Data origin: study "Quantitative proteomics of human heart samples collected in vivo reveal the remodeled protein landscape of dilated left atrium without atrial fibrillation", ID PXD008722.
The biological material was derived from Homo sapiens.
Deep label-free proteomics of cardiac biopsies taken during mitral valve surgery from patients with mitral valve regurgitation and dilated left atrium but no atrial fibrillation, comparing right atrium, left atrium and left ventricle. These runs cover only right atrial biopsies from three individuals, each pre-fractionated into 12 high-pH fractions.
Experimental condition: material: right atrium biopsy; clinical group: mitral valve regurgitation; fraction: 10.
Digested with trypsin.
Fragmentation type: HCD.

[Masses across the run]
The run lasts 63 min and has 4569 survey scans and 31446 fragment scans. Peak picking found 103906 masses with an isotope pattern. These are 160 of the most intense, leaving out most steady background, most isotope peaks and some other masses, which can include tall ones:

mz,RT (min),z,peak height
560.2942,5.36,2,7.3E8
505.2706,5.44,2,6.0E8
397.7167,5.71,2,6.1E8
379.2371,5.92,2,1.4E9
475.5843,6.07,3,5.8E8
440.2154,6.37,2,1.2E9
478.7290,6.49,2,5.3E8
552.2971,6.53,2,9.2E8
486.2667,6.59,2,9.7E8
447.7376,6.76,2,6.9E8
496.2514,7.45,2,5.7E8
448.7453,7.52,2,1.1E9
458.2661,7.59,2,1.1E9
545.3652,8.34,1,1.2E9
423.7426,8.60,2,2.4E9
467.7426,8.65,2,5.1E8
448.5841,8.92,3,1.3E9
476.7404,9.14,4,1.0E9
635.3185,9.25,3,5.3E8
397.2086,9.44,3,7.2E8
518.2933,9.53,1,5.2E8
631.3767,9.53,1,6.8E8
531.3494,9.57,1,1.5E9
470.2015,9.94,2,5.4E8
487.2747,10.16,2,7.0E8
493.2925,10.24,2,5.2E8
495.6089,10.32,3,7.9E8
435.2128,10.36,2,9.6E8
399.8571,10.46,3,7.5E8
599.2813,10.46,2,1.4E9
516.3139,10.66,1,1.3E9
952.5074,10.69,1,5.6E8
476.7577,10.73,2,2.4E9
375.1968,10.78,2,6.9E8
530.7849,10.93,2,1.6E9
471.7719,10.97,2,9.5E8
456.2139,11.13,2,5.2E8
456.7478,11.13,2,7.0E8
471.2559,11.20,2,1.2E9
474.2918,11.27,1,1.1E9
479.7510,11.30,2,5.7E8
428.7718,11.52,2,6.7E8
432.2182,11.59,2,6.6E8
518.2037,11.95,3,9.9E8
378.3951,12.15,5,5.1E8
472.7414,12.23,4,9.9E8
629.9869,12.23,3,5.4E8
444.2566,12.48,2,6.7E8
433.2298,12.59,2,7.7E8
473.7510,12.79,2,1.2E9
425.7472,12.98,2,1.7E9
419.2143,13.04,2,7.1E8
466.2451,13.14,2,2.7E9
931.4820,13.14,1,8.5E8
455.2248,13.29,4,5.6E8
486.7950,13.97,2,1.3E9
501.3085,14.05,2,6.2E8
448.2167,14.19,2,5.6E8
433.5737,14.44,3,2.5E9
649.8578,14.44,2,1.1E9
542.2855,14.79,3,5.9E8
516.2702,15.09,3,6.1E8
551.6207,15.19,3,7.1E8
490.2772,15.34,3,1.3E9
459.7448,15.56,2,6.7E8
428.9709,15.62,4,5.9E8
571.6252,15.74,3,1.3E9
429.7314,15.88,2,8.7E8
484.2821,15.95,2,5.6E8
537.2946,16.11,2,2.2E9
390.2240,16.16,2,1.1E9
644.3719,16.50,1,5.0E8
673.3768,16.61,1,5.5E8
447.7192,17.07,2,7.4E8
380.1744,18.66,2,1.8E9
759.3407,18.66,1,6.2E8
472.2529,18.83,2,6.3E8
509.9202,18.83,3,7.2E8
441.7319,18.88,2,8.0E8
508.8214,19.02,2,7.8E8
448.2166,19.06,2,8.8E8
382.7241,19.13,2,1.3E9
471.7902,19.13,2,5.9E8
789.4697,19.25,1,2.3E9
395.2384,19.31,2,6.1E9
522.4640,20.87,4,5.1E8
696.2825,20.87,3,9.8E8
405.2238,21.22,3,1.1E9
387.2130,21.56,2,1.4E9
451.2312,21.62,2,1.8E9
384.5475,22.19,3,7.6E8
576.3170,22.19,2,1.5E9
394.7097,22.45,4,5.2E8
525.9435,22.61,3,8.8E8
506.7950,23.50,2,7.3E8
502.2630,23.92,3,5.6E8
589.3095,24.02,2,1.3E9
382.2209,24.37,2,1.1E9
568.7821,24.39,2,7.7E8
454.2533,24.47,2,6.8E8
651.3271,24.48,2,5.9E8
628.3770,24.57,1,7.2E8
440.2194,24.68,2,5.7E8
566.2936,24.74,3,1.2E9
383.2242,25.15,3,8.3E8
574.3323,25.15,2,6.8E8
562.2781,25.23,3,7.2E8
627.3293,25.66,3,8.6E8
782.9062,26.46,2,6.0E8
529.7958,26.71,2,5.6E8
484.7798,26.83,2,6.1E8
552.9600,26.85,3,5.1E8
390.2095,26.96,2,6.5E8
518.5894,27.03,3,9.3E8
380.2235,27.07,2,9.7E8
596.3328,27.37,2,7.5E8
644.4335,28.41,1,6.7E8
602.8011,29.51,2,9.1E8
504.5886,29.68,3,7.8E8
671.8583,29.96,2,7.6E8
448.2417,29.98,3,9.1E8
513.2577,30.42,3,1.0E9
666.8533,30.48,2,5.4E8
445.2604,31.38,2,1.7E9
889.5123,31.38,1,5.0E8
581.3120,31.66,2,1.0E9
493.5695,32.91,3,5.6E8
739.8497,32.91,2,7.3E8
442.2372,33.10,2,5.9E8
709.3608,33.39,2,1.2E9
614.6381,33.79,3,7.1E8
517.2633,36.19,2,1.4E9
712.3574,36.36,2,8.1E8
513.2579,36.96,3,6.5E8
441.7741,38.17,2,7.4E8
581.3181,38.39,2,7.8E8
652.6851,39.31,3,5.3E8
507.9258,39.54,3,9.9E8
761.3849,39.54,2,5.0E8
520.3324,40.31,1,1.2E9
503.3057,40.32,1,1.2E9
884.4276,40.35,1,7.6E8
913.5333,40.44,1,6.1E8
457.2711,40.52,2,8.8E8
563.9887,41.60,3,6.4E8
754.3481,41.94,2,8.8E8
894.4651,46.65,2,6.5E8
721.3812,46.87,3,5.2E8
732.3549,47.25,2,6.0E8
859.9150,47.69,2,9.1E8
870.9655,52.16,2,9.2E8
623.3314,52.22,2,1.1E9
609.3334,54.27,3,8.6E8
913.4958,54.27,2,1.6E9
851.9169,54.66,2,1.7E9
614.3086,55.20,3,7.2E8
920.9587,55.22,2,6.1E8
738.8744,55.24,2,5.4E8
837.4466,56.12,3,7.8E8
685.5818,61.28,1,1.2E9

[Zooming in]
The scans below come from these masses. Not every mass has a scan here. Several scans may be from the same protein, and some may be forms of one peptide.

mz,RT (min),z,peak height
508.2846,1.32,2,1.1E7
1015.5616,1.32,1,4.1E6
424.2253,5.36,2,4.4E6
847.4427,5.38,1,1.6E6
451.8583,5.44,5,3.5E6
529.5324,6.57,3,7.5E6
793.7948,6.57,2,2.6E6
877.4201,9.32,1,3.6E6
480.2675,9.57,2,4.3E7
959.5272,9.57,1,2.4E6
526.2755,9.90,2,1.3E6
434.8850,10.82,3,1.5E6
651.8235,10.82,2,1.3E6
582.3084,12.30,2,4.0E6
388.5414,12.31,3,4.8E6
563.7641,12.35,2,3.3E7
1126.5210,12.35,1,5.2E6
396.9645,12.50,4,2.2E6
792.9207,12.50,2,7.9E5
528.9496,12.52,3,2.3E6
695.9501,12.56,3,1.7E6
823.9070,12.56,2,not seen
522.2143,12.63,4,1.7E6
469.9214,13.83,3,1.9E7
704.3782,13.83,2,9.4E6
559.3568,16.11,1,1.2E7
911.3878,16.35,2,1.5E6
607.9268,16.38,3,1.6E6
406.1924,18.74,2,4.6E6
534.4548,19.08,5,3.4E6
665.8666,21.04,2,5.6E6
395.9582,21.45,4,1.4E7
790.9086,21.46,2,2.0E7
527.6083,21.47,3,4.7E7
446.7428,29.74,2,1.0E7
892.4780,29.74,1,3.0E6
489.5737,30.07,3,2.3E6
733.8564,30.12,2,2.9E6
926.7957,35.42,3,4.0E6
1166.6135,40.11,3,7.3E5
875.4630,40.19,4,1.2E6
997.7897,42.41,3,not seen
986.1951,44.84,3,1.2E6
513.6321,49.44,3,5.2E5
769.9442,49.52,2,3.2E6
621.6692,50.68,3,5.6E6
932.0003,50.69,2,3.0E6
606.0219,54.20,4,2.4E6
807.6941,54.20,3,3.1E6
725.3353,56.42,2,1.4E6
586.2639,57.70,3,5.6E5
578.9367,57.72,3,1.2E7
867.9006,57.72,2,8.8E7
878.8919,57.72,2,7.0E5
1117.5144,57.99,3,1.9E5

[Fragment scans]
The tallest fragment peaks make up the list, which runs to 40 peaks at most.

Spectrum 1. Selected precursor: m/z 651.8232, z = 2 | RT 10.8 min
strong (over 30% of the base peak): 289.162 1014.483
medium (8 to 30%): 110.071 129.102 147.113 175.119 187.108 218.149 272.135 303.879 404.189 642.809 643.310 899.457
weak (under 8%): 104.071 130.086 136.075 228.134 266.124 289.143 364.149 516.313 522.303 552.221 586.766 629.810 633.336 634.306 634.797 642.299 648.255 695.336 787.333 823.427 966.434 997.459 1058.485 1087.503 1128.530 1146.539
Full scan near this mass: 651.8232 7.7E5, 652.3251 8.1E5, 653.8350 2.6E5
Proposed peptide: LNGTLREDDNR - 0.99
Labelled peaks:
175.119  y1
228.134  b2
272.135  y2-NH3
289.162  y2
404.189  y3
586.766  y10-NH3++
643.310  p-NH3++
648.255  y5
787.333  y6-NH3
899.457  b8
997.459  b9-NH3
1014.483  b9
1058.485  y9-NH3
1128.530  b10

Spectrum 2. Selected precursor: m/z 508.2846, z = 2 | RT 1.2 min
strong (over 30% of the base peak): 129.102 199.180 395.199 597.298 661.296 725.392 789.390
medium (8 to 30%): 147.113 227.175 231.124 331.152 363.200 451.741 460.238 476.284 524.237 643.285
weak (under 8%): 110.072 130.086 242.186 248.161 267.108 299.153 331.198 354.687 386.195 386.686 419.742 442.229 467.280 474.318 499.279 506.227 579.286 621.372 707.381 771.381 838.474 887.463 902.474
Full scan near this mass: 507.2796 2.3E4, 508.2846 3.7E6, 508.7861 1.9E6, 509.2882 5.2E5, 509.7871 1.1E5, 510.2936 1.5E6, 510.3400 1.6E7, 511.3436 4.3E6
Proposed peptide: LIKHEM(+15.99)TK - 0.99
Labelled peaks:
110.072  Imm-H
129.102  y1-H2O
130.086  y1-NH3
147.113  y1
199.180  a2
227.175  b2
242.186  internal-IK
248.161  y2
267.108  internal-HE
299.153  y5-CH4SO++
331.152  y5++
331.198  y3-CH4SO
386.195  y6-H2O++
386.686  y6-NH3++
395.199  y3
419.742  y7-CH4SO++
451.741  y7++
460.238  y4-CH4SO
474.318  b4-H2O
476.284  p-CH4SO++
499.279  p-H2O++
506.227  y4-H2O
524.237  y4
597.298  y5-CH4SO
621.372  b5
643.285  y5-H2O
661.296  y5
725.392  y6-CH4SO
771.381  y6-H2O
789.390  y6
838.474  y7-CH4SO
902.474  y7

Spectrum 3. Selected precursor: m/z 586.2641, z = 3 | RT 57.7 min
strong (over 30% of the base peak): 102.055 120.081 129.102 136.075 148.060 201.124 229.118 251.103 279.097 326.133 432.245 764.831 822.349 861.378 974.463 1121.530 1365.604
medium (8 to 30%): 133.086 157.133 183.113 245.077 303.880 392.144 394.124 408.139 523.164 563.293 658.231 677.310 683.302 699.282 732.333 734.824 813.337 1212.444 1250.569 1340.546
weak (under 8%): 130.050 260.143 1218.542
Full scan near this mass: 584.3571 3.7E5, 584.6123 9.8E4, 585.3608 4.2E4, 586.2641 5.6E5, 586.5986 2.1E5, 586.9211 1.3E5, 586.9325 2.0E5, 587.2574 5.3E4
Proposed peptide: IDYDEFLEFMKGVE, carrying a sodium ion in place of a proton (+21.982 Da) at an undetermined site - 0.90
Labelled peaks:
102.055  Imm-E
120.081  Imm-F
130.050  y1-H2O
136.075  Imm-Y
148.060  y1
201.124  a2
229.118  b2
245.077  internal-DE
251.103  internal-DY-CO
260.143  internal-MK
279.097  internal-DY
392.144  internal-DEF
394.124  internal-DYD
408.139  internal-YDE
432.245  y4
523.164  internal-DYDE
683.302  y11++
764.831  y12++
813.337  y13-H2O++
822.349  y13++
861.378  y7
974.463  y8
1121.530  y9
1250.569  y10
1365.604  y11

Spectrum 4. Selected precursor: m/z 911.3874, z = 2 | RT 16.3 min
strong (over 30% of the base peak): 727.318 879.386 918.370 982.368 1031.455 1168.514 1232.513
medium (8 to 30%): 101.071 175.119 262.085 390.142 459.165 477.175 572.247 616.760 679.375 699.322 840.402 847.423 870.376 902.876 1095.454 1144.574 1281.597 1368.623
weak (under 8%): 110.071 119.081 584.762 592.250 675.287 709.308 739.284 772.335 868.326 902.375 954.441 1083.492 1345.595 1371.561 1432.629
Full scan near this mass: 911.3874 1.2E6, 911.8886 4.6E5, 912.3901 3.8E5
Proposed peptide: TC(+57.02)QSLHINEM(+15.99)C(+57.02)QER - 0.99
Labelled peaks:
101.071  Imm-Q
110.071  Imm-H
175.119  y1
262.085  b2
390.142  b3
459.165  b4-H2O
477.175  b4
572.247  b5-H2O
584.762  y9-CH4SO++
592.250  y4
616.760  y9++
675.287  y5-CH4SO
699.322  a6
709.308  b6-H2O
727.318  b6
739.284  y5
772.335  y12-NH3++
840.402  b7
868.326  y6
879.386  p-CH4SO++
902.375  p-H2O++
902.876  p-NH3++
918.370  y7-CH4SO
954.441  b8
982.368  y7
1031.455  y8-CH4SO
1083.492  b9
1095.454  y8
1168.514  y9-CH4SO
1232.513  y9
1281.597  y10-CH4SO
1345.595  y10
1368.623  y11-CH4SO
1432.629  y11

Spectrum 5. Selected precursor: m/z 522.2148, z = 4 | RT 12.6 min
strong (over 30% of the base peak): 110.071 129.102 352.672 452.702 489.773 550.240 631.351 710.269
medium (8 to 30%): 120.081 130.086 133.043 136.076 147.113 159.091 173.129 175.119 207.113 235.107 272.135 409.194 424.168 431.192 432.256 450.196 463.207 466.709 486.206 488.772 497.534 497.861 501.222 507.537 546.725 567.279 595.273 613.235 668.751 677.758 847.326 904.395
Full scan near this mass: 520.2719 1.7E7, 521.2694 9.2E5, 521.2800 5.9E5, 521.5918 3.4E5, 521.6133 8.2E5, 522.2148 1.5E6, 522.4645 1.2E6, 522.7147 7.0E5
Proposed peptide: DRHWHEAC(+57.02)FHC(+57.02)SQC(+57.02)R - 0.99
Labelled peaks:
110.071  Imm-H
120.081  Imm-F
133.043  Imm-C(cam)
159.091  Imm-W
175.119  y1
272.135  b2
409.194  b3
424.168  y6++
431.192  b6++
463.207  y3
466.709  b7++
497.861  y11+++
546.725  b8++
550.240  y4
567.279  a4
595.273  b4
613.235  y9++
668.751  y10-H2O++
677.758  y10++
710.269  y5
847.326  y6

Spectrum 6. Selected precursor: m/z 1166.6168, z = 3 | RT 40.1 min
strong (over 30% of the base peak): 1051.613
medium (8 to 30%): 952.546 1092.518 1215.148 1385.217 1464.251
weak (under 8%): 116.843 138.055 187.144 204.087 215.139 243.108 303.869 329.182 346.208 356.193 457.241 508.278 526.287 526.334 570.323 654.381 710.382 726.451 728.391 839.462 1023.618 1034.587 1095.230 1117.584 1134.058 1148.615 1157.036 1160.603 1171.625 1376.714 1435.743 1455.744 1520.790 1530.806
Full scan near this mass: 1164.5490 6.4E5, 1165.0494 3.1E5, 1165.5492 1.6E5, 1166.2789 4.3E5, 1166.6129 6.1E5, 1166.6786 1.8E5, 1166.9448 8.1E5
Proposed peptide: TLNQLGTPQDSPELRQQLQQKQQYTNQLAK isolated at M+1 - 0.90
Labelled peaks:
187.144  a2
215.139  b2
329.182  b3
356.193  internal-LNQ
457.241  b4
570.323  b5
710.382  b7-H2O
728.391  b7
1160.603  p-NH3+++
1171.625  y19++
1215.148  y20++
1376.714  y23-NH3++
1385.217  y23++
1435.743  y24++
1455.744  y25-NH3++
1464.251  y25++
1520.790  y26++

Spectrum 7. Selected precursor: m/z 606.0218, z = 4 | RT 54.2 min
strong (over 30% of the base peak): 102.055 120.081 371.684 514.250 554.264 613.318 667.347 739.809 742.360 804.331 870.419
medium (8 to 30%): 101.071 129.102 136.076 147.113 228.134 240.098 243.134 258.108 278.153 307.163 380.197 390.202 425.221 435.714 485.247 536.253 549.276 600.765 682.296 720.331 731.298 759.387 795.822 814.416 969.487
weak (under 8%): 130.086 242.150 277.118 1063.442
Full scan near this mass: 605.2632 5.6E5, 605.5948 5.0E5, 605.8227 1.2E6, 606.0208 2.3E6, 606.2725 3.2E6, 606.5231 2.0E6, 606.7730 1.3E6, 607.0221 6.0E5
Proposed peptide: DGDKNNDGRIDYDEFLEFMK - 0.90
Labelled peaks:
102.055  Imm-E
120.081  Imm-F
129.102  y1-H2O
130.086  y1-NH3
136.076  Imm-Y
147.113  y1
243.134  internal-LE
277.118  internal-EF
278.153  y2
390.202  internal-EFL
425.221  y3
536.253  y4-H2O
554.264  y4
600.765  b11++
667.347  y5
682.296  b12++
731.298  b13-NH3++
739.809  b13++
795.822  b14-NH3++
804.331  b14++
814.416  y6

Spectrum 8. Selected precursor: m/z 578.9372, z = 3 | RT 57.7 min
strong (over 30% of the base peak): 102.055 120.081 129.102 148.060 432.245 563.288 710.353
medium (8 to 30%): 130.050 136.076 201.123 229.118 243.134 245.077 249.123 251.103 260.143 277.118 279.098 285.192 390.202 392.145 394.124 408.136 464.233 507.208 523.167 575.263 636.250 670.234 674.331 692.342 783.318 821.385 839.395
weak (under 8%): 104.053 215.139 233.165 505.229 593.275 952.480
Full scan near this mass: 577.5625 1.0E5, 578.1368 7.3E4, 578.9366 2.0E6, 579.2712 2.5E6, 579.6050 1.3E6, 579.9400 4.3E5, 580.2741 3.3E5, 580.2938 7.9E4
Relative to scan 3, this peptide measures about 21.98 Da lighter. Shared peaks include that scan's b2, y1 and y4. Moved by the same mass: that scan's y7 to 839.395, y8 to 952.480.
Proposed peptide: IDYDEFLEFMKGVE - 0.99
Labelled peaks:
102.055  Imm-E
104.053  Imm-M
120.081  Imm-F
130.050  y1-H2O
136.076  Imm-Y
148.060  y1
201.123  a2
215.139  internal-LE-CO
229.118  b2
243.134  internal-LE
245.077  internal-DE
249.123  internal-EF-CO
251.103  internal-DY-CO
260.143  internal-MK
277.118  internal-EF
279.098  internal-DY
285.192  internal-KGV
390.202  internal-EFL
392.145  internal-DEF
394.124  internal-DYD
408.136  internal-YDE
432.245  y4
464.233  internal-FMKG
505.229  internal-DEFL
507.208  b4
523.167  internal-DYDE
563.288  y5
636.250  b5
692.342  y6-H2O
710.353  y6
783.318  b6
821.385  y7-H2O
839.395  y7
952.480  y8

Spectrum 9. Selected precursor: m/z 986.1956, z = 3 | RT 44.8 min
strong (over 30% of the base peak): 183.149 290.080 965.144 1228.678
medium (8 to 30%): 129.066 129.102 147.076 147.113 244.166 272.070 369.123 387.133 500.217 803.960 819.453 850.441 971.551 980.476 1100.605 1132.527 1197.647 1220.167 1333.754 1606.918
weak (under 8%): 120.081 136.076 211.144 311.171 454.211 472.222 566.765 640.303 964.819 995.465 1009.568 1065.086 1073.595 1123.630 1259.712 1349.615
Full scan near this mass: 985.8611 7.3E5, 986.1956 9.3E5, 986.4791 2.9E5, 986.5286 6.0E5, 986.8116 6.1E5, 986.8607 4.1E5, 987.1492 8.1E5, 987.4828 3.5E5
Proposed peptide: EC(+57.02)PIPNVQNSPIPAKLPEPVKASEAAAK isolated at M+1 - 0.90
Labelled peaks:
129.102  y1-H2O
147.113  y1
183.149  internal-PI-CO
211.144  internal-PI
272.070  b2-H2O
290.080  b2
311.171  internal-PNV
369.123  b3-H2O
387.133  b3
472.222  a4
500.217  b4
640.303  internal-PNVQNS
803.960  y16++
971.551  y10
1009.568  y20++
1065.086  y21-NH3++
1073.595  y21++
1197.647  y12
1220.167  y24-NH3++
1228.678  y24++
1333.754  y26++
1606.918  y16

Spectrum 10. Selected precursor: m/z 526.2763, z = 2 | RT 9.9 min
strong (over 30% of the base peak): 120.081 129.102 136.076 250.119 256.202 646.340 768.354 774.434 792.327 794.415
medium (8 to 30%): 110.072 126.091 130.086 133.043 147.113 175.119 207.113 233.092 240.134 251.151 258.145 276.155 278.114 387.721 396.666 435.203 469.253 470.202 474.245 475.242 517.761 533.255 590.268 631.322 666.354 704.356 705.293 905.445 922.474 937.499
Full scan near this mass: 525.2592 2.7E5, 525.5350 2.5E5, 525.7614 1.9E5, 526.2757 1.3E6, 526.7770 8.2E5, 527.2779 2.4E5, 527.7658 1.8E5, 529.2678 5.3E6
Proposed peptide: NYKLQEEK - 0.99
Labelled peaks:
129.102  y1-H2O
130.086  y1-NH3
136.076  Imm-Y
147.113  y1
250.119  a2
258.145  y2-H2O
276.155  y2
278.114  b2
387.721  y6++
469.253  y7++
517.761  p-NH3++
533.255  y4
646.340  y5
774.434  y6
937.499  y7

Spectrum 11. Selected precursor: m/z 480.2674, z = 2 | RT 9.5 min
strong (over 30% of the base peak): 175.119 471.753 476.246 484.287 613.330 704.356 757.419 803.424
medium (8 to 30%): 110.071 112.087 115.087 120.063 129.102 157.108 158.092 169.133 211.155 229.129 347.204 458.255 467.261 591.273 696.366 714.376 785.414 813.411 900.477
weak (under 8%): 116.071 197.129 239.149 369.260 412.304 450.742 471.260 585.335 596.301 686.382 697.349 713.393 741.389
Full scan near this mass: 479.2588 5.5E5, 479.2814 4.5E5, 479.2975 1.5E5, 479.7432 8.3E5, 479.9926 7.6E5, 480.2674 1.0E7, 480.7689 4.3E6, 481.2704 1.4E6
Proposed peptide: RVLDETAR - 0.99
Labelled peaks:
112.087  Imm-R-NH3
157.108  y1-H2O
158.092  y1-NH3
175.119  y1
229.129  y2-NH3
239.149  b2-NH3
347.204  y3
369.260  b3
467.261  b4-NH3
471.260  p-H2O++
471.753  p-NH3++
476.246  y4
484.287  b4
585.335  a5
591.273  y5
596.301  b5-NH3
613.330  b5
686.382  a6
696.366  b6-H2O
697.349  b6-NH3
704.356  y6
714.376  b6
757.419  a7
785.414  b7
803.424  y7

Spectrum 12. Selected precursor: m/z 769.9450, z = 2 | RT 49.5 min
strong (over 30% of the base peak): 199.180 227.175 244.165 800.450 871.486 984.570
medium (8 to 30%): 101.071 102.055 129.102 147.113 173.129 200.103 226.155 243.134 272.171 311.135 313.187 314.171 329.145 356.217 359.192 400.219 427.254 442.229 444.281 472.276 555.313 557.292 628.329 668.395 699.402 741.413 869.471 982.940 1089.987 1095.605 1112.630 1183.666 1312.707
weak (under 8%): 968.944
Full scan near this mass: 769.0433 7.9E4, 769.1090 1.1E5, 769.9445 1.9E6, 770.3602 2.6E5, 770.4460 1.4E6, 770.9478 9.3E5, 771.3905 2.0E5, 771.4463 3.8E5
Proposed peptide: LLEAQIATGGIIDPK - 0.99
Labelled peaks:
101.071  Imm-Q
102.055  Imm-E
129.102  y1-H2O
147.113  y1
199.180  a2
200.103  internal-AQ
226.155  y2-H2O
227.175  b2
243.134  internal-LE
244.165  y2
311.135  internal-EAQ-H2O
313.187  internal-AQI
314.171  internal-LEA
329.145  internal-EAQ
356.217  b3
359.192  y3
427.254  b4
442.229  internal-LEAQ
472.276  y4
555.313  b5
668.395  b6
699.402  y7
800.450  y8
871.486  y9
984.570  y10
1095.605  y11-NH3
1112.630  y11
1183.666  y12
1312.707  y13

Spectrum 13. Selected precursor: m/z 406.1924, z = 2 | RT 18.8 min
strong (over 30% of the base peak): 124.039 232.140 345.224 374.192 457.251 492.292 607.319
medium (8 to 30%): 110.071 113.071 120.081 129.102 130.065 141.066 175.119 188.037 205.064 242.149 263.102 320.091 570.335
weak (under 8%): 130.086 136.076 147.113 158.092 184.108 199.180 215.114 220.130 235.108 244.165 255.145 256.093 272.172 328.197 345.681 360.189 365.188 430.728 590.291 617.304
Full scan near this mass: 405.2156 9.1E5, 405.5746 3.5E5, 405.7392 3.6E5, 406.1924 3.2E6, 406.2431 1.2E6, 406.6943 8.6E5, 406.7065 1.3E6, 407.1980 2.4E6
Proposed peptide: GM(+15.99)DFIGR - 0.99
Labelled peaks:
120.081  Imm-F
141.066  b2-CH4SO
158.092  y1-NH3
175.119  y1
205.064  b2
215.114  y2-NH3
232.140  y2
235.108  internal-DF-CO
256.093  b3-CH4SO
263.102  internal-DF
320.091  b3
328.197  y3-NH3
345.224  y3
374.192  p-CH4SO++
492.292  y4
590.291  y5-NH3
607.319  y5

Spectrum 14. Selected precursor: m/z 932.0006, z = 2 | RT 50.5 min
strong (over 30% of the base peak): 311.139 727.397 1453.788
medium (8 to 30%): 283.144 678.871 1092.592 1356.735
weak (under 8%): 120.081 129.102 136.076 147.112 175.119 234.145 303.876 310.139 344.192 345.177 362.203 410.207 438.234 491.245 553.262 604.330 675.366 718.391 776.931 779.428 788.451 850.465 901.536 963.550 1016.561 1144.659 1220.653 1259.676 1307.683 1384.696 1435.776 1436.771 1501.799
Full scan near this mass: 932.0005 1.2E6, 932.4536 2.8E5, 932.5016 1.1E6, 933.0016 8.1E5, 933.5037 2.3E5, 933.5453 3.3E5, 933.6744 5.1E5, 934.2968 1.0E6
Proposed peptide: YFVPPDKDLLALEQSK - 0.99
Labelled peaks:
120.081  Imm-F
129.102  y1-H2O
136.076  Imm-Y
147.112  y1
234.145  y2
283.144  a2
310.139  internal-PPD
311.139  b2
344.192  y3-H2O
345.177  y3-NH3
362.203  y3
410.207  b3
438.234  internal-PPDK
491.245  y4
553.262  internal-PPDKD
604.330  y5
675.366  y6
678.871  y12++
718.391  y13-H2O++
727.397  y13++
776.931  y14++
788.451  y7
850.465  y15++
901.536  y8
1016.561  y9
1144.659  y10
1259.676  b11
1356.735  y12
1435.776  y13-H2O
1436.771  y13-NH3
1453.788  y13
1501.799  b13

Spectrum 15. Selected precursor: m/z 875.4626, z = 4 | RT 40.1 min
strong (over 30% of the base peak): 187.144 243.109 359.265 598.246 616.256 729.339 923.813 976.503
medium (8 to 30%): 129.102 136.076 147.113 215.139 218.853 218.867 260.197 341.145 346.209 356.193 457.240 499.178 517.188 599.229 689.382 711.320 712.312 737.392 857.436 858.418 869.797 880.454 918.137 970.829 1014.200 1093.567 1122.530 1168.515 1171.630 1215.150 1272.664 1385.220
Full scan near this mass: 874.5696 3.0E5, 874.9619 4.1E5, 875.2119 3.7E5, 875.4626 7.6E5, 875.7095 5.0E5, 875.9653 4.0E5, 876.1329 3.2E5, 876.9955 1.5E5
Proposed peptide: TLNQLGTPQDSPELRQQLQQKQQYTNQLAK isolated at M+2 - 0.90
Labelled peaks:
129.102  y1-H2O
136.076  Imm-Y
147.113  y1
187.144  a2
215.139  b2
341.145  internal-PQD
356.193  internal-LNQ
457.240  b4
923.813  y23+++
976.503  y25+++
1014.200  y26+++
1093.567  y9
1171.630  y19++
1215.150  y20++
1272.664  y21++
1385.220  y23++

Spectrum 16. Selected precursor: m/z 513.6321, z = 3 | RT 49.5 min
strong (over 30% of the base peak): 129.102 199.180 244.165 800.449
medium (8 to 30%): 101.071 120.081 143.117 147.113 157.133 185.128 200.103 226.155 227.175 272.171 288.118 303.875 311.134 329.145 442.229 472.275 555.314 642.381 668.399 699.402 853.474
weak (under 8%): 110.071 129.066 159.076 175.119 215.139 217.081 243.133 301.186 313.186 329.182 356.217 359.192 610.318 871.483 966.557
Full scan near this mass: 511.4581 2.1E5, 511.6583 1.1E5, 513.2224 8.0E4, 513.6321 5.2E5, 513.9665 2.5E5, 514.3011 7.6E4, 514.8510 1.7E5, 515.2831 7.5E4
Same neutral mass as scan 12, in a different charge state and at about the same time. Shared peaks include that scan's b6, y1, y2, y3, y4, y7, y8 and y9.
Proposed peptide: LLEAQIATGGIIDPK - 0.99
Labelled peaks:
101.071  Imm-Q
129.102  y1-H2O
147.113  y1
157.133  internal-IA-CO
159.076  internal-TG
185.128  internal-IA
199.180  a2
200.103  internal-AQ
215.139  internal-LE-CO
226.155  y2-H2O
227.175  b2
243.133  internal-LE
244.165  y2
311.134  internal-EAQ-H2O
313.186  internal-AQI
329.145  internal-EAQ
329.182  internal-TGGI
356.217  b3
359.192  y3
442.229  internal-LEAQ
472.275  y4
555.314  b5
642.381  y6
668.399  b6
699.402  y7
800.449  y8
853.474  y9-H2O
871.483  y9
966.557  y10-H2O

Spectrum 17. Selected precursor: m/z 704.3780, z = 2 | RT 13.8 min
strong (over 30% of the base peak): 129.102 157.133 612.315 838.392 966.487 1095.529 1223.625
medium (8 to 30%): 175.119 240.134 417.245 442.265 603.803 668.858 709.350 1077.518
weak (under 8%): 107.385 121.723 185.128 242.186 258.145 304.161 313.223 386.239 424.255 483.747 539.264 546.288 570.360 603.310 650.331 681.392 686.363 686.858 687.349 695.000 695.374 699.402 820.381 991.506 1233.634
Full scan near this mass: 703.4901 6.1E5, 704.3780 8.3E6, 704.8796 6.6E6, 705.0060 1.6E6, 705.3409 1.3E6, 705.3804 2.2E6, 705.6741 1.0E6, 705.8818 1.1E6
Proposed peptide: AIKEKEYEIER - 0.99
Labelled peaks:
157.133  a2
175.119  y1
185.128  b2
240.134  internal-KE-H2O
242.186  internal-IK
258.145  internal-KE
304.161  y2
313.223  b3
386.239  internal-KEK
417.245  y3
424.255  b4-H2O
442.265  b4
483.747  y7++
539.264  y8-H2O++
546.288  y4
570.360  b5
603.310  y9-H2O++
603.803  y9-NH3++
612.315  y9++
668.858  y10++
681.392  b6-H2O
695.374  p-H2O++
699.402  b6
709.350  y5
820.381  y6-H2O
838.392  y6
966.487  y7
991.506  b8
1077.518  y8-H2O
1095.529  y8
1223.625  y9
1233.634  b10

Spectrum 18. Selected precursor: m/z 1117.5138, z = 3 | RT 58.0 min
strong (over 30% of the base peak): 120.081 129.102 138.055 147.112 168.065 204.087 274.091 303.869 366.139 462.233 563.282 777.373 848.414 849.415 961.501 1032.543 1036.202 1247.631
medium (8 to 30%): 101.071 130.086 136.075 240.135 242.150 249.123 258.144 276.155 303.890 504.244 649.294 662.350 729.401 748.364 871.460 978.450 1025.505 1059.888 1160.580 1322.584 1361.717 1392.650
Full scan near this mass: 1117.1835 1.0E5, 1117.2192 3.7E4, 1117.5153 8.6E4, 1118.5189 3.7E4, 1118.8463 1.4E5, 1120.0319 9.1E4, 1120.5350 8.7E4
Proposed peptide: GPHDLEVTEGDTATFEC(+57.02)ELSQALADVTWEK isolated at M+2 - 0.99
Labelled peaks:
101.071  Imm-Q
120.081  Imm-F
129.102  y1-H2O
130.086  y1-NH3
147.112  y1
204.087  b4++
249.123  internal-TF
258.144  y2-H2O
276.155  y2
462.233  y3
563.282  y4
649.294  b6
662.350  y5
748.364  b7
777.373  y6
848.414  y7
849.415  b8
961.501  y8
978.450  b9
1032.543  y9
1160.580  y10
1247.631  y11
1322.584  b13

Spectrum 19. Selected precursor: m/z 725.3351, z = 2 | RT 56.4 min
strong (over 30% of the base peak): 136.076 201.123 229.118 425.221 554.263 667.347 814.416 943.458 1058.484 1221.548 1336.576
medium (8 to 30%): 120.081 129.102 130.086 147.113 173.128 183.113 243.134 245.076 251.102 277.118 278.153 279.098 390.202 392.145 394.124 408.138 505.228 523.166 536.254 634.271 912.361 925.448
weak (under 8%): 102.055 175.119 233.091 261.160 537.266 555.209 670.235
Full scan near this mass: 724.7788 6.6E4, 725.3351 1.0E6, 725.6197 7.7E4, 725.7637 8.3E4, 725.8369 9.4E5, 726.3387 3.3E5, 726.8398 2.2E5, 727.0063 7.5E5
Against scan 8, the neutral mass is about 285.13 Da lighter. The peaks in common include scan 8's b2. Moved by the same mass: that scan's y4 to 147.113 (y1 here), y5 to 278.153 (y2 here), y6 to 425.221 (y3 here), y7 to 554.263 (y4 here), y8 to 667.347 (y5 here).
Proposed peptide: IDYDEFLEFMK - 0.99
Labelled peaks:
102.055  Imm-E
120.081  Imm-F
129.102  y1-H2O
130.086  y1-NH3
136.076  Imm-Y
147.113  y1
201.123  a2
229.118  b2
243.134  internal-LE
245.076  internal-DE
251.102  internal-DY-CO
261.160  internal-FL
277.118  internal-EF
278.153  y2
279.098  internal-DY
390.202  internal-EFL
392.145  internal-DEF
394.124  internal-DYD
408.138  internal-YDE
425.221  y3
505.228  internal-DEFL
523.166  internal-DYDE
536.254  y4-H2O
537.266  internal-FLEF
554.263  y4
555.209  internal-YDEF
667.347  y5
814.416  y6
925.448  y7-H2O
943.458  y7
1058.484  y8
1221.548  y9
1336.576  y10

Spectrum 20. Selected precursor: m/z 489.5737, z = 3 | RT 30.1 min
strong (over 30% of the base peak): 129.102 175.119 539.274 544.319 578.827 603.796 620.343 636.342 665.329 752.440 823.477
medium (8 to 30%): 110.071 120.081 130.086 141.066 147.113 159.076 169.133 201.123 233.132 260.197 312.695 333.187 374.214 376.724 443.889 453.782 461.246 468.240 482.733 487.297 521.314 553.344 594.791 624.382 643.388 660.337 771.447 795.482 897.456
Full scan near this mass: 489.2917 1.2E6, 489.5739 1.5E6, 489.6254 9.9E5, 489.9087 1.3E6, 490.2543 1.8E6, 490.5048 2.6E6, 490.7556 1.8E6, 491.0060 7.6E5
Proposed peptide: M(+15.99)LELFEQNRDR - 0.99
Labelled peaks:
120.081  Imm-F
175.119  y1
233.132  a2
468.240  p-CH4SO+++
482.733  y7++
539.274  y8++
594.791  y9-H2O++
603.796  y9++
660.337  y10++
Probably co-isolated: TRPVVAAGAVGLAQR/3 at m/z 489.29, with y3 374.214, y4 487.297, y5 544.319, b5 553.344, b6 624.382, y6 643.388, b8 752.440, y8 771.447, b9 823.477

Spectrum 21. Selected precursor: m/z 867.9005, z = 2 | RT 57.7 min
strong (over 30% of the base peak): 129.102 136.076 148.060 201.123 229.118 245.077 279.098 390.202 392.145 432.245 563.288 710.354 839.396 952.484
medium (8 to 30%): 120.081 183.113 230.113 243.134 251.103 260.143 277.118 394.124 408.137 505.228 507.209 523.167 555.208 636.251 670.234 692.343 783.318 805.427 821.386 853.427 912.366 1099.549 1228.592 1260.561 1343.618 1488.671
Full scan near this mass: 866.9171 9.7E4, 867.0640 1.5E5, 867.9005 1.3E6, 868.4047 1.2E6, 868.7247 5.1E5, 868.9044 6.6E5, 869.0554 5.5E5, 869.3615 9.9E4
Same neutral mass as scan 8, in a different charge state and at about the same time. The peaks in common include that scan's b5, b6, y1, y4, y5, y6, y7 and y8.
Proposed peptide: IDYDEFLEFMKGVE - 0.99
Labelled peaks:
120.081  Imm-F
136.076  Imm-Y
148.060  y1
201.123  a2
229.118  b2
243.134  internal-LE
245.077  internal-DE
251.103  internal-DY-CO
260.143  internal-MK
277.118  internal-EF
279.098  internal-DY
390.202  internal-EFL
392.145  internal-DEF
394.124  internal-DYD
408.137  internal-YDE
432.245  y4
505.228  internal-DEFL
507.209  b4
523.167  internal-DYDE
555.208  internal-YDEF
563.288  y5
636.251  b5
692.343  y6-H2O
710.354  y6
783.318  b6
821.386  y7-H2O
839.396  y7
952.484  y8
1099.549  y9
1228.592  y10
1343.618  y11
1488.671  b12

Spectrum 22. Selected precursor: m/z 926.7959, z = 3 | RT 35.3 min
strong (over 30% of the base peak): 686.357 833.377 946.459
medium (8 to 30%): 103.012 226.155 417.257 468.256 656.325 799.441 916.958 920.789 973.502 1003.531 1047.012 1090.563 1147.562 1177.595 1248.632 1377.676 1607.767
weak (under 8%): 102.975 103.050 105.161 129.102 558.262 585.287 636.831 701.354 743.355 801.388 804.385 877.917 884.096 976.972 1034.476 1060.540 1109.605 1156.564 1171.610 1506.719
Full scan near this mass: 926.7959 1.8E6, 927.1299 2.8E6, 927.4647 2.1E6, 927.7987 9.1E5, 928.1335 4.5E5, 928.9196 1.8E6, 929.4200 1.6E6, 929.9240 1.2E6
Proposed peptide: RPVDSYDIPKTEEASSGFLPGDRNK - 0.99
Labelled peaks:
129.102  y1-H2O
226.155  internal-PK
417.257  y3
468.256  b4
585.287  internal-PKTEE
636.831  b11++
656.325  internal-PKTEEA
686.357  y6
701.354  b12++
799.441  y7
801.388  b14++
804.385  y15++
833.377  b7
916.958  y17++
920.789  p-H2O+++
946.459  b8
973.502  y18++
1003.531  y9
1047.012  b19++
1090.563  y10
1171.610  b10
1177.595  y11
1248.632  y12
1377.676  y13
1506.719  y14
1607.767  y15

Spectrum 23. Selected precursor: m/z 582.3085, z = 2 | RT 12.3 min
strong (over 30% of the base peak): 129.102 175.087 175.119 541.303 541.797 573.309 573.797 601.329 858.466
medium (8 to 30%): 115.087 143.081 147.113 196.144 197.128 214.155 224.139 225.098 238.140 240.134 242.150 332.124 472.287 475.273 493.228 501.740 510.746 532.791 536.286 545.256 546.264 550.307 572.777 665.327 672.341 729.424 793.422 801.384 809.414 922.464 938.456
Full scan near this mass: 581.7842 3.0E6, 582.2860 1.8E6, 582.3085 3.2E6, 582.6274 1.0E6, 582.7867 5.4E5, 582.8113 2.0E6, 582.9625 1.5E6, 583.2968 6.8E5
Proposed peptide: QLEKETLM(+15.99)R - 0.99
Labelled peaks:
175.119  y1
214.155  a2
224.139  b2-H2O
242.150  b2
472.287  y4-CH4SO
536.286  y4
550.307  p-CH4SO++
573.797  p-NH3++
601.329  y5-CH4SO
665.327  y5
729.424  y6-CH4SO
793.422  y6
858.466  y7-CH4SO
922.464  y7

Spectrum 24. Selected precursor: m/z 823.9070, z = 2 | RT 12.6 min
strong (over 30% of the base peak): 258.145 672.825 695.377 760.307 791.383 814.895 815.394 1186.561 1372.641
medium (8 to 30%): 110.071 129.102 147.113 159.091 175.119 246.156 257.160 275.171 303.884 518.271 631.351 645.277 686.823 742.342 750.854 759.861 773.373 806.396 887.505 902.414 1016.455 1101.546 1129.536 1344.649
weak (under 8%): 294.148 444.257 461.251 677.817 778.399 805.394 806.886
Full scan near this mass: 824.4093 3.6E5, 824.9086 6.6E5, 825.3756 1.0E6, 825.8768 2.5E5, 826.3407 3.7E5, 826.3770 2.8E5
Proposed peptide: ARQC(+57.02)EKENLGWQK - 0.99
Labelled peaks:
129.102  y1-H2O
147.113  y1
159.091  Imm-W
257.160  y2-H2O
258.145  y2-NH3
275.171  y2
461.251  y3
518.271  y4
631.351  y5
645.277  b5
677.817  b11-H2O++
686.823  b11++
742.342  b12-NH3++
750.854  b12++
773.373  b6
814.895  p-H2O++
815.394  p-NH3++
902.414  b7
1016.455  b8
1101.546  a9
1129.536  b9
1186.561  b10
1344.649  a11
1372.641  b11

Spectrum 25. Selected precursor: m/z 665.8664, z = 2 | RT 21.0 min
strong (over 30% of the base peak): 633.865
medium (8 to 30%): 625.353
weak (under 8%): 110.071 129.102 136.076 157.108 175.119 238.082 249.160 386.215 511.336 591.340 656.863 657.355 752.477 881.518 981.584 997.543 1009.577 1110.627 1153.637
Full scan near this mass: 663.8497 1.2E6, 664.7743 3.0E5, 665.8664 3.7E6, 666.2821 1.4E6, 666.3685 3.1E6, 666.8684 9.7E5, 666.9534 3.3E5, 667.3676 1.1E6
Proposed peptide: RLLQLQEQM(+15.99)R - 0.90
Labelled peaks:
157.108  y1-H2O
175.119  y1
386.215  y3-CH4SO
511.336  b4
633.865  p-CH4SO++
656.863  p-H2O++
657.355  p-NH3++
752.477  b6
881.518  b7
981.584  a8
997.543  y8-CH4SO
1009.577  b8
1110.627  y9-CH4SO

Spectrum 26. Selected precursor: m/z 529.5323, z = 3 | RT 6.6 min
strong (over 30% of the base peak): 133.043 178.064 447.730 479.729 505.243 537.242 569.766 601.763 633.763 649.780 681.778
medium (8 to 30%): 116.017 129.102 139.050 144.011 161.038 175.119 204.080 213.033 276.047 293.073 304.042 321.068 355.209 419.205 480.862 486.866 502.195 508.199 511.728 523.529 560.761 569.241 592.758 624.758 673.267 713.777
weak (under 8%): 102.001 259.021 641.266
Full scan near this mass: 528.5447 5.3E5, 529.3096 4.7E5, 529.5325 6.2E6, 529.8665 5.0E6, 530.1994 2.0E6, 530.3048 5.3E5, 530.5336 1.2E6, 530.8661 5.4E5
Proposed peptide: C(+57.02)C(+57.02)EDGM(+15.99)RENPM(+15.99)R - 0.99
Labelled peaks:
133.043  a1
175.119  y1
293.073  a2
321.068  b2
355.209  y3-CH4SO
419.205  y3
479.729  y8-CH4SO++
508.199  p-CH4SO+++
511.728  y8++
523.529  p-H2O+++
537.242  y9-CH4SO++
569.241  y9++
601.763  y10-CH4SO++
624.758  y10-H2O++
633.763  y10++
681.778  y11-CH4SO++
713.777  y11++

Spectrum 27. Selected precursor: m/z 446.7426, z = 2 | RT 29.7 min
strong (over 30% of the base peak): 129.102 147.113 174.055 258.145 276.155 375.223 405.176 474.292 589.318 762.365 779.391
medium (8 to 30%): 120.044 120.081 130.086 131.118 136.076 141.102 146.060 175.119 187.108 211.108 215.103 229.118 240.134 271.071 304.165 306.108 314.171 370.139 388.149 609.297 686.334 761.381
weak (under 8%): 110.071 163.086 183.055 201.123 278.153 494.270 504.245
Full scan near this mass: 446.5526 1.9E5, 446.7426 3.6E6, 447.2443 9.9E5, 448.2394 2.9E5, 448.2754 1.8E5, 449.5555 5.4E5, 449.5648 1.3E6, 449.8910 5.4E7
Proposed peptide: IW(+3.99)DVVEK - 0.90
Labelled peaks:
129.102  y1-H2O
130.086  y1-NH3
147.113  y1
187.108  internal-DV-CO
201.123  internal-VE-CO
211.108  internal-VE-H2O
215.103  internal-DV
229.118  internal-VE
258.145  y2-H2O
276.155  y2
304.165  b2
306.108  internal-W(+3.99)D
314.171  internal-DVV
375.223  y3
405.176  internal-W(+3.99)DV
474.292  y4
504.245  internal-W(+3.99)DVV
589.318  y5
761.381  y6-H2O
762.365  y6-NH3
779.391  y6

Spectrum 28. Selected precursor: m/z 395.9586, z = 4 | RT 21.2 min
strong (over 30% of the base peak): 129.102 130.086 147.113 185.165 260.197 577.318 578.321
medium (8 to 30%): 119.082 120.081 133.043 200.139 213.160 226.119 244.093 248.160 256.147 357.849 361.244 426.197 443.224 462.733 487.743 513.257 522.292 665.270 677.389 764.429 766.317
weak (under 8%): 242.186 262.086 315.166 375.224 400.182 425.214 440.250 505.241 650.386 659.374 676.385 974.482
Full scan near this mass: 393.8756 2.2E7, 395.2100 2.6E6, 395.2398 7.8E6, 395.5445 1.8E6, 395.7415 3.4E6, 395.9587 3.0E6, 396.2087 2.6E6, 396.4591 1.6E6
Proposed peptide: AKDQLTC(+57.02)NKFDLK - 0.99
Labelled peaks:
120.081  Imm-F
129.102  y1-H2O
130.086  y1-NH3
133.043  Imm-C(cam)
147.113  y1
200.139  b2
242.186  y2-H2O
260.197  y2
315.166  b3
375.224  y3
425.214  b4-H2O
426.197  b4-NH3
443.224  b4
462.733  y7++
505.241  internal-NKFD
513.257  y8++
522.292  y4
650.386  y5
764.429  y6

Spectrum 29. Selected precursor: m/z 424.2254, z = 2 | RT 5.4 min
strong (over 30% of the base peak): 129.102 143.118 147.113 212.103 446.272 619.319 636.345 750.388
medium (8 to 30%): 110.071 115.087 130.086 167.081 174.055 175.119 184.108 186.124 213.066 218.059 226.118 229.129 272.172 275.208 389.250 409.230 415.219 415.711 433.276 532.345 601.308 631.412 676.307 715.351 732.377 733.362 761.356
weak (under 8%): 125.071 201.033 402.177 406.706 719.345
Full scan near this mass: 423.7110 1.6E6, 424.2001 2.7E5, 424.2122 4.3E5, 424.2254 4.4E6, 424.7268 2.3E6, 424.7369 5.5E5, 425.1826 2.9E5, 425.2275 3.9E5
Proposed peptide: PNW(+3.99)GGGKK - 0.90
Labelled peaks:
129.102  y1-H2O
130.086  y1-NH3
147.113  y1
184.108  a2
186.124  internal-GK
212.103  b2
275.208  y2
389.250  y4
402.177  b3
415.219  p-H2O++
415.711  p-NH3++
446.272  y5
619.319  y6-NH3
636.345  y6
733.362  y7-NH3
750.388  y7

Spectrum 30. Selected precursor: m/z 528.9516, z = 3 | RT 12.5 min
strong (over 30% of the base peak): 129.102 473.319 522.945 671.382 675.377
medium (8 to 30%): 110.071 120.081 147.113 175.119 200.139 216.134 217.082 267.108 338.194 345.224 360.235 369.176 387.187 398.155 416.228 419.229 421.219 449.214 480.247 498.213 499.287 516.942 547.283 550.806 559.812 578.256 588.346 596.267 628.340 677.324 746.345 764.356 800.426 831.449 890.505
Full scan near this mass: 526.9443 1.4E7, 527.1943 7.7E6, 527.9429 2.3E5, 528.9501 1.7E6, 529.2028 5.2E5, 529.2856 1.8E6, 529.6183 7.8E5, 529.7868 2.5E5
Proposed peptide: ESLHEVSKSDLGRK - 0.99
Labelled peaks:
110.071  Imm-H
129.102  y1-H2O
147.113  y1
216.134  internal-SK
217.082  b2
267.108  internal-HE
338.194  y6++
360.235  y3
419.229  y11+++
449.214  b4-H2O
473.319  y4
522.945  p-H2O+++
550.806  y10-H2O++
559.812  y10++
578.256  b5-H2O
588.346  y5
596.267  b5
628.340  y11++
675.377  y6
677.324  b6-H2O
764.356  b7-H2O
890.505  y8

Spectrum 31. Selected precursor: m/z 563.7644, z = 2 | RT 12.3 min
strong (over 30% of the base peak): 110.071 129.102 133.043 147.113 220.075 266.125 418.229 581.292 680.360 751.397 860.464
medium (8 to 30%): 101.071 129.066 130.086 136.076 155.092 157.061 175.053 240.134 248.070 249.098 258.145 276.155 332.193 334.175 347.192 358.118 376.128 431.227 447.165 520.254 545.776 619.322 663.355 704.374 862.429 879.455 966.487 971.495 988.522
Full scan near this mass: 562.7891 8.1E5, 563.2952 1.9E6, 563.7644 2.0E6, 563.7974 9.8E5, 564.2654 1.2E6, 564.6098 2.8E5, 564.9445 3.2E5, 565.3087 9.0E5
Proposed peptide: C(+57.02)SQAVYAAEK - 0.99
Labelled peaks:
101.071  Imm-Q
129.102  y1-H2O
130.086  y1-NH3
133.043  a1
136.076  Imm-Y
147.113  y1
220.075  a2
248.070  b2
258.145  y2-H2O
276.155  y2
334.175  internal-AVY
347.192  y3
358.118  b3-H2O
376.128  b3
418.229  y4
431.227  y8-H2O++
447.165  b4
581.292  y5
680.360  y6
751.397  y7
862.429  y8-NH3
879.455  y8
966.487  y9

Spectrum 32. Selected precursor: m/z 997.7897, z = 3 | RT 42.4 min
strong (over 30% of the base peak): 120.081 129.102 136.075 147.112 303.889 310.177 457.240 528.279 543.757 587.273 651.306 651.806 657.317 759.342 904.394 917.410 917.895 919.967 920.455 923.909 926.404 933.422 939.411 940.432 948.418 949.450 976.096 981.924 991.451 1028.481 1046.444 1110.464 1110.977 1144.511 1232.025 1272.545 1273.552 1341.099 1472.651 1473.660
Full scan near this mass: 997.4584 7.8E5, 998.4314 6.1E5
Proposed peptide: KIFREC(+57.02)DHSQTDSLEDEEIEAFYK isolated at M+2 - 0.95
Labelled peaks:
120.081  Imm-F
129.102  y1-H2O
136.075  Imm-Y
147.112  y1
310.177  y2
457.240  y3
528.279  y4
543.757  b8++
587.273  b9++
651.306  b10++
651.806  b10++ 13C
657.317  y5
759.342  b12++
923.909  b15++
949.450  b7
991.451  p-NH3+++
1028.481  y8
1110.464  b18++
1272.545  y10
1273.552  y10 13C
1472.651  y12
1473.660  y12 13C

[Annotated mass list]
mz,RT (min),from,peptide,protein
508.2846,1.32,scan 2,LIKHEM(+15.99)TK,MPC1
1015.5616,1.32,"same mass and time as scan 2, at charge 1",LIKHEM(+15.99)TK,MPC1
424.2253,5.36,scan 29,PNW(+3.99)GGGKK,CSRP1
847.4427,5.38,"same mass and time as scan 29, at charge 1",PNW(+3.99)GGGKK,CSRP1
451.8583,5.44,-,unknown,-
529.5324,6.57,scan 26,C(+57.02)C(+57.02)EDGM(+15.99)RENPM(+15.99)R,C3
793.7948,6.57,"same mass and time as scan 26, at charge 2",C(+57.02)C(+57.02)EDGM(+15.99)RENPM(+15.99)R,C3
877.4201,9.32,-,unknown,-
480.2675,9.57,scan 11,RVLDETAR,LMNB2
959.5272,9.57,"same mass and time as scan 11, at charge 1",RVLDETAR,LMNB2
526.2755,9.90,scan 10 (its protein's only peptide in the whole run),NYKLQEEK,NRBP1 (rests on one peptide)
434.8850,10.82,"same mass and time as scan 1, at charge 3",LNGTLREDDNR,SF1 (or a close relative)
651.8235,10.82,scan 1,LNGTLREDDNR,SF1 (or a close relative)
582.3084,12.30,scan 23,QLEKETLM(+15.99)R,LMNB2
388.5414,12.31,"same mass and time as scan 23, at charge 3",QLEKETLM(+15.99)R,LMNB2
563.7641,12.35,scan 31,C(+57.02)SQAVYAAEK,CSRP1
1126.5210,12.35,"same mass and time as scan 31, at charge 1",C(+57.02)SQAVYAAEK,CSRP1
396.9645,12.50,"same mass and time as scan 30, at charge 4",ESLHEVSKSDLGRK,TIMM44
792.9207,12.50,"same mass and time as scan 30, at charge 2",ESLHEVSKSDLGRK,TIMM44
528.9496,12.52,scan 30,ESLHEVSKSDLGRK,TIMM44
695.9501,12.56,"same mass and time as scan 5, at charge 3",DRHWHEAC(+57.02)FHC(+57.02)SQC(+57.02)R,FHL2
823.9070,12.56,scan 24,ARQC(+57.02)EKENLGWQK,DSP
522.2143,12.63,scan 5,DRHWHEAC(+57.02)FHC(+57.02)SQC(+57.02)R,FHL2
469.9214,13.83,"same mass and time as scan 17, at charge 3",AIKEKEYEIER,DSP
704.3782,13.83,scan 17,AIKEKEYEIER,DSP
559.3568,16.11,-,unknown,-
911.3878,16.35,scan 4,TC(+57.02)QSLHINEM(+15.99)C(+57.02)QER,VWF
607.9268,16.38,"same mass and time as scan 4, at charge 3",TC(+57.02)QSLHINEM(+15.99)C(+57.02)QER,VWF
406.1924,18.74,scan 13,GM(+15.99)DFIGR,PDPR
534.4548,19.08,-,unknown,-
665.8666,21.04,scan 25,RLLQLQEQM(+15.99)R,DSP
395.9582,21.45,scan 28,AKDQLTC(+57.02)NKFDLK,C3
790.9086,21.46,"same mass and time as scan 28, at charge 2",AKDQLTC(+57.02)NKFDLK,C3
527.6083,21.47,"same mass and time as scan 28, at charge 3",AKDQLTC(+57.02)NKFDLK,C3
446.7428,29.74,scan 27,IW(+3.99)DVVEK,C3
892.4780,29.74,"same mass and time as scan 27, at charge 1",IW(+3.99)DVVEK,C3
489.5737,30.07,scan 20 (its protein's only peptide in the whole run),M(+15.99)LELFEQNRDR,TK2 (rests on one peptide)
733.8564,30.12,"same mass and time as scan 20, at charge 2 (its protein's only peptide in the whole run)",M(+15.99)LELFEQNRDR,TK2 (rests on one peptide)
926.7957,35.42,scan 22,RPVDSYDIPKTEEASSGFLPGDRNK,LMO7
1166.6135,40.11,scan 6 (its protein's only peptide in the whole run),TLNQLGTPQDSPELRQQLQQKQQYTNQLAK isolated at M+1,STX7 (rests on one peptide)
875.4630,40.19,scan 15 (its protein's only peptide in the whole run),TLNQLGTPQDSPELRQQLQQKQQYTNQLAK isolated at M+2,STX7 (rests on one peptide)
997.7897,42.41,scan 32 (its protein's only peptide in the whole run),KIFREC(+57.02)DHSQTDSLEDEEIEAFYK isolated at M+2,PLCD1 (rests on one peptide)
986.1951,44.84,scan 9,EC(+57.02)PIPNVQNSPIPAKLPEPVKASEAAAK isolated at M+1,AAK1
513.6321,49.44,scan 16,LLEAQIATGGIIDPK,DSP
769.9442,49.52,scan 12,LLEAQIATGGIIDPK,DSP
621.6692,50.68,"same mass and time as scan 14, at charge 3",YFVPPDKDLLALEQSK,PDPR
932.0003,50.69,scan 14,YFVPPDKDLLALEQSK,PDPR
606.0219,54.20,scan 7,DGDKNNDGRIDYDEFLEFMK,TNNC1
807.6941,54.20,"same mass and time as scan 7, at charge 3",DGDKNNDGRIDYDEFLEFMK,TNNC1
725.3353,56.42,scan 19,IDYDEFLEFMK,TNNC1
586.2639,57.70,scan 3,IDYDEFLEFMKGVE with a sodium ion in place of a proton (+21.982 Da) (unlocalised),TNNC1
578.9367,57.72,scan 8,IDYDEFLEFMKGVE,TNNC1
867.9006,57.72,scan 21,IDYDEFLEFMKGVE,TNNC1
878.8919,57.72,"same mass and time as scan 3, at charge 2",IDYDEFLEFMKGVE + a sodium ion in place of a proton (+21.982 Da) (site open),TNNC1
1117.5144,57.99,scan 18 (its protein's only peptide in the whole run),GPHDLEVTEGDTATFEC(+57.02)ELSQALADVTWEK isolated at M+2,OBSL1 (rests on one peptide)

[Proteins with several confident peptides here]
- Scans 3, 7, 8, 19 and 21: 3 peptides of Troponin C, slow skeletal and cardiac muscles (TNNC1, P63316). These scans cover residues 139-161 of its 161 residues.
- Scans 11 and 23: 2 peptides of Lamin-B2 (LMNB2, Q03252). These scans cover residues 105-112 and 197-205 of its 620 residues.
- Scans 12, 16, 17, 24 and 25: 4 peptides of Desmoplakin (DSP, P15924). These scans cover residues 141-150, 1145-1157, 1163-1173 and 2367-2381 of its 2871 residues.
- Scans 13 and 14: 2 peptides of Pyruvate dehydrogenase phosphatase regulatory subunit, mitochondrial (PDPR, Q8NCN5). These scans cover residues 484-499 and 746-752 of its 879 residues.
- Scans 26, 27 and 28: 3 peptides of Complement C3 (C3, P01024). These scans cover residues 616-622, 693-704 and 1352-1364 of its 1663 residues.
- Scans 29 and 31: 2 peptides of Cysteine and glycine-rich protein 1 (CSRP1, P21291). These scans cover residues 2-9 and 122-131 of its 193 residues.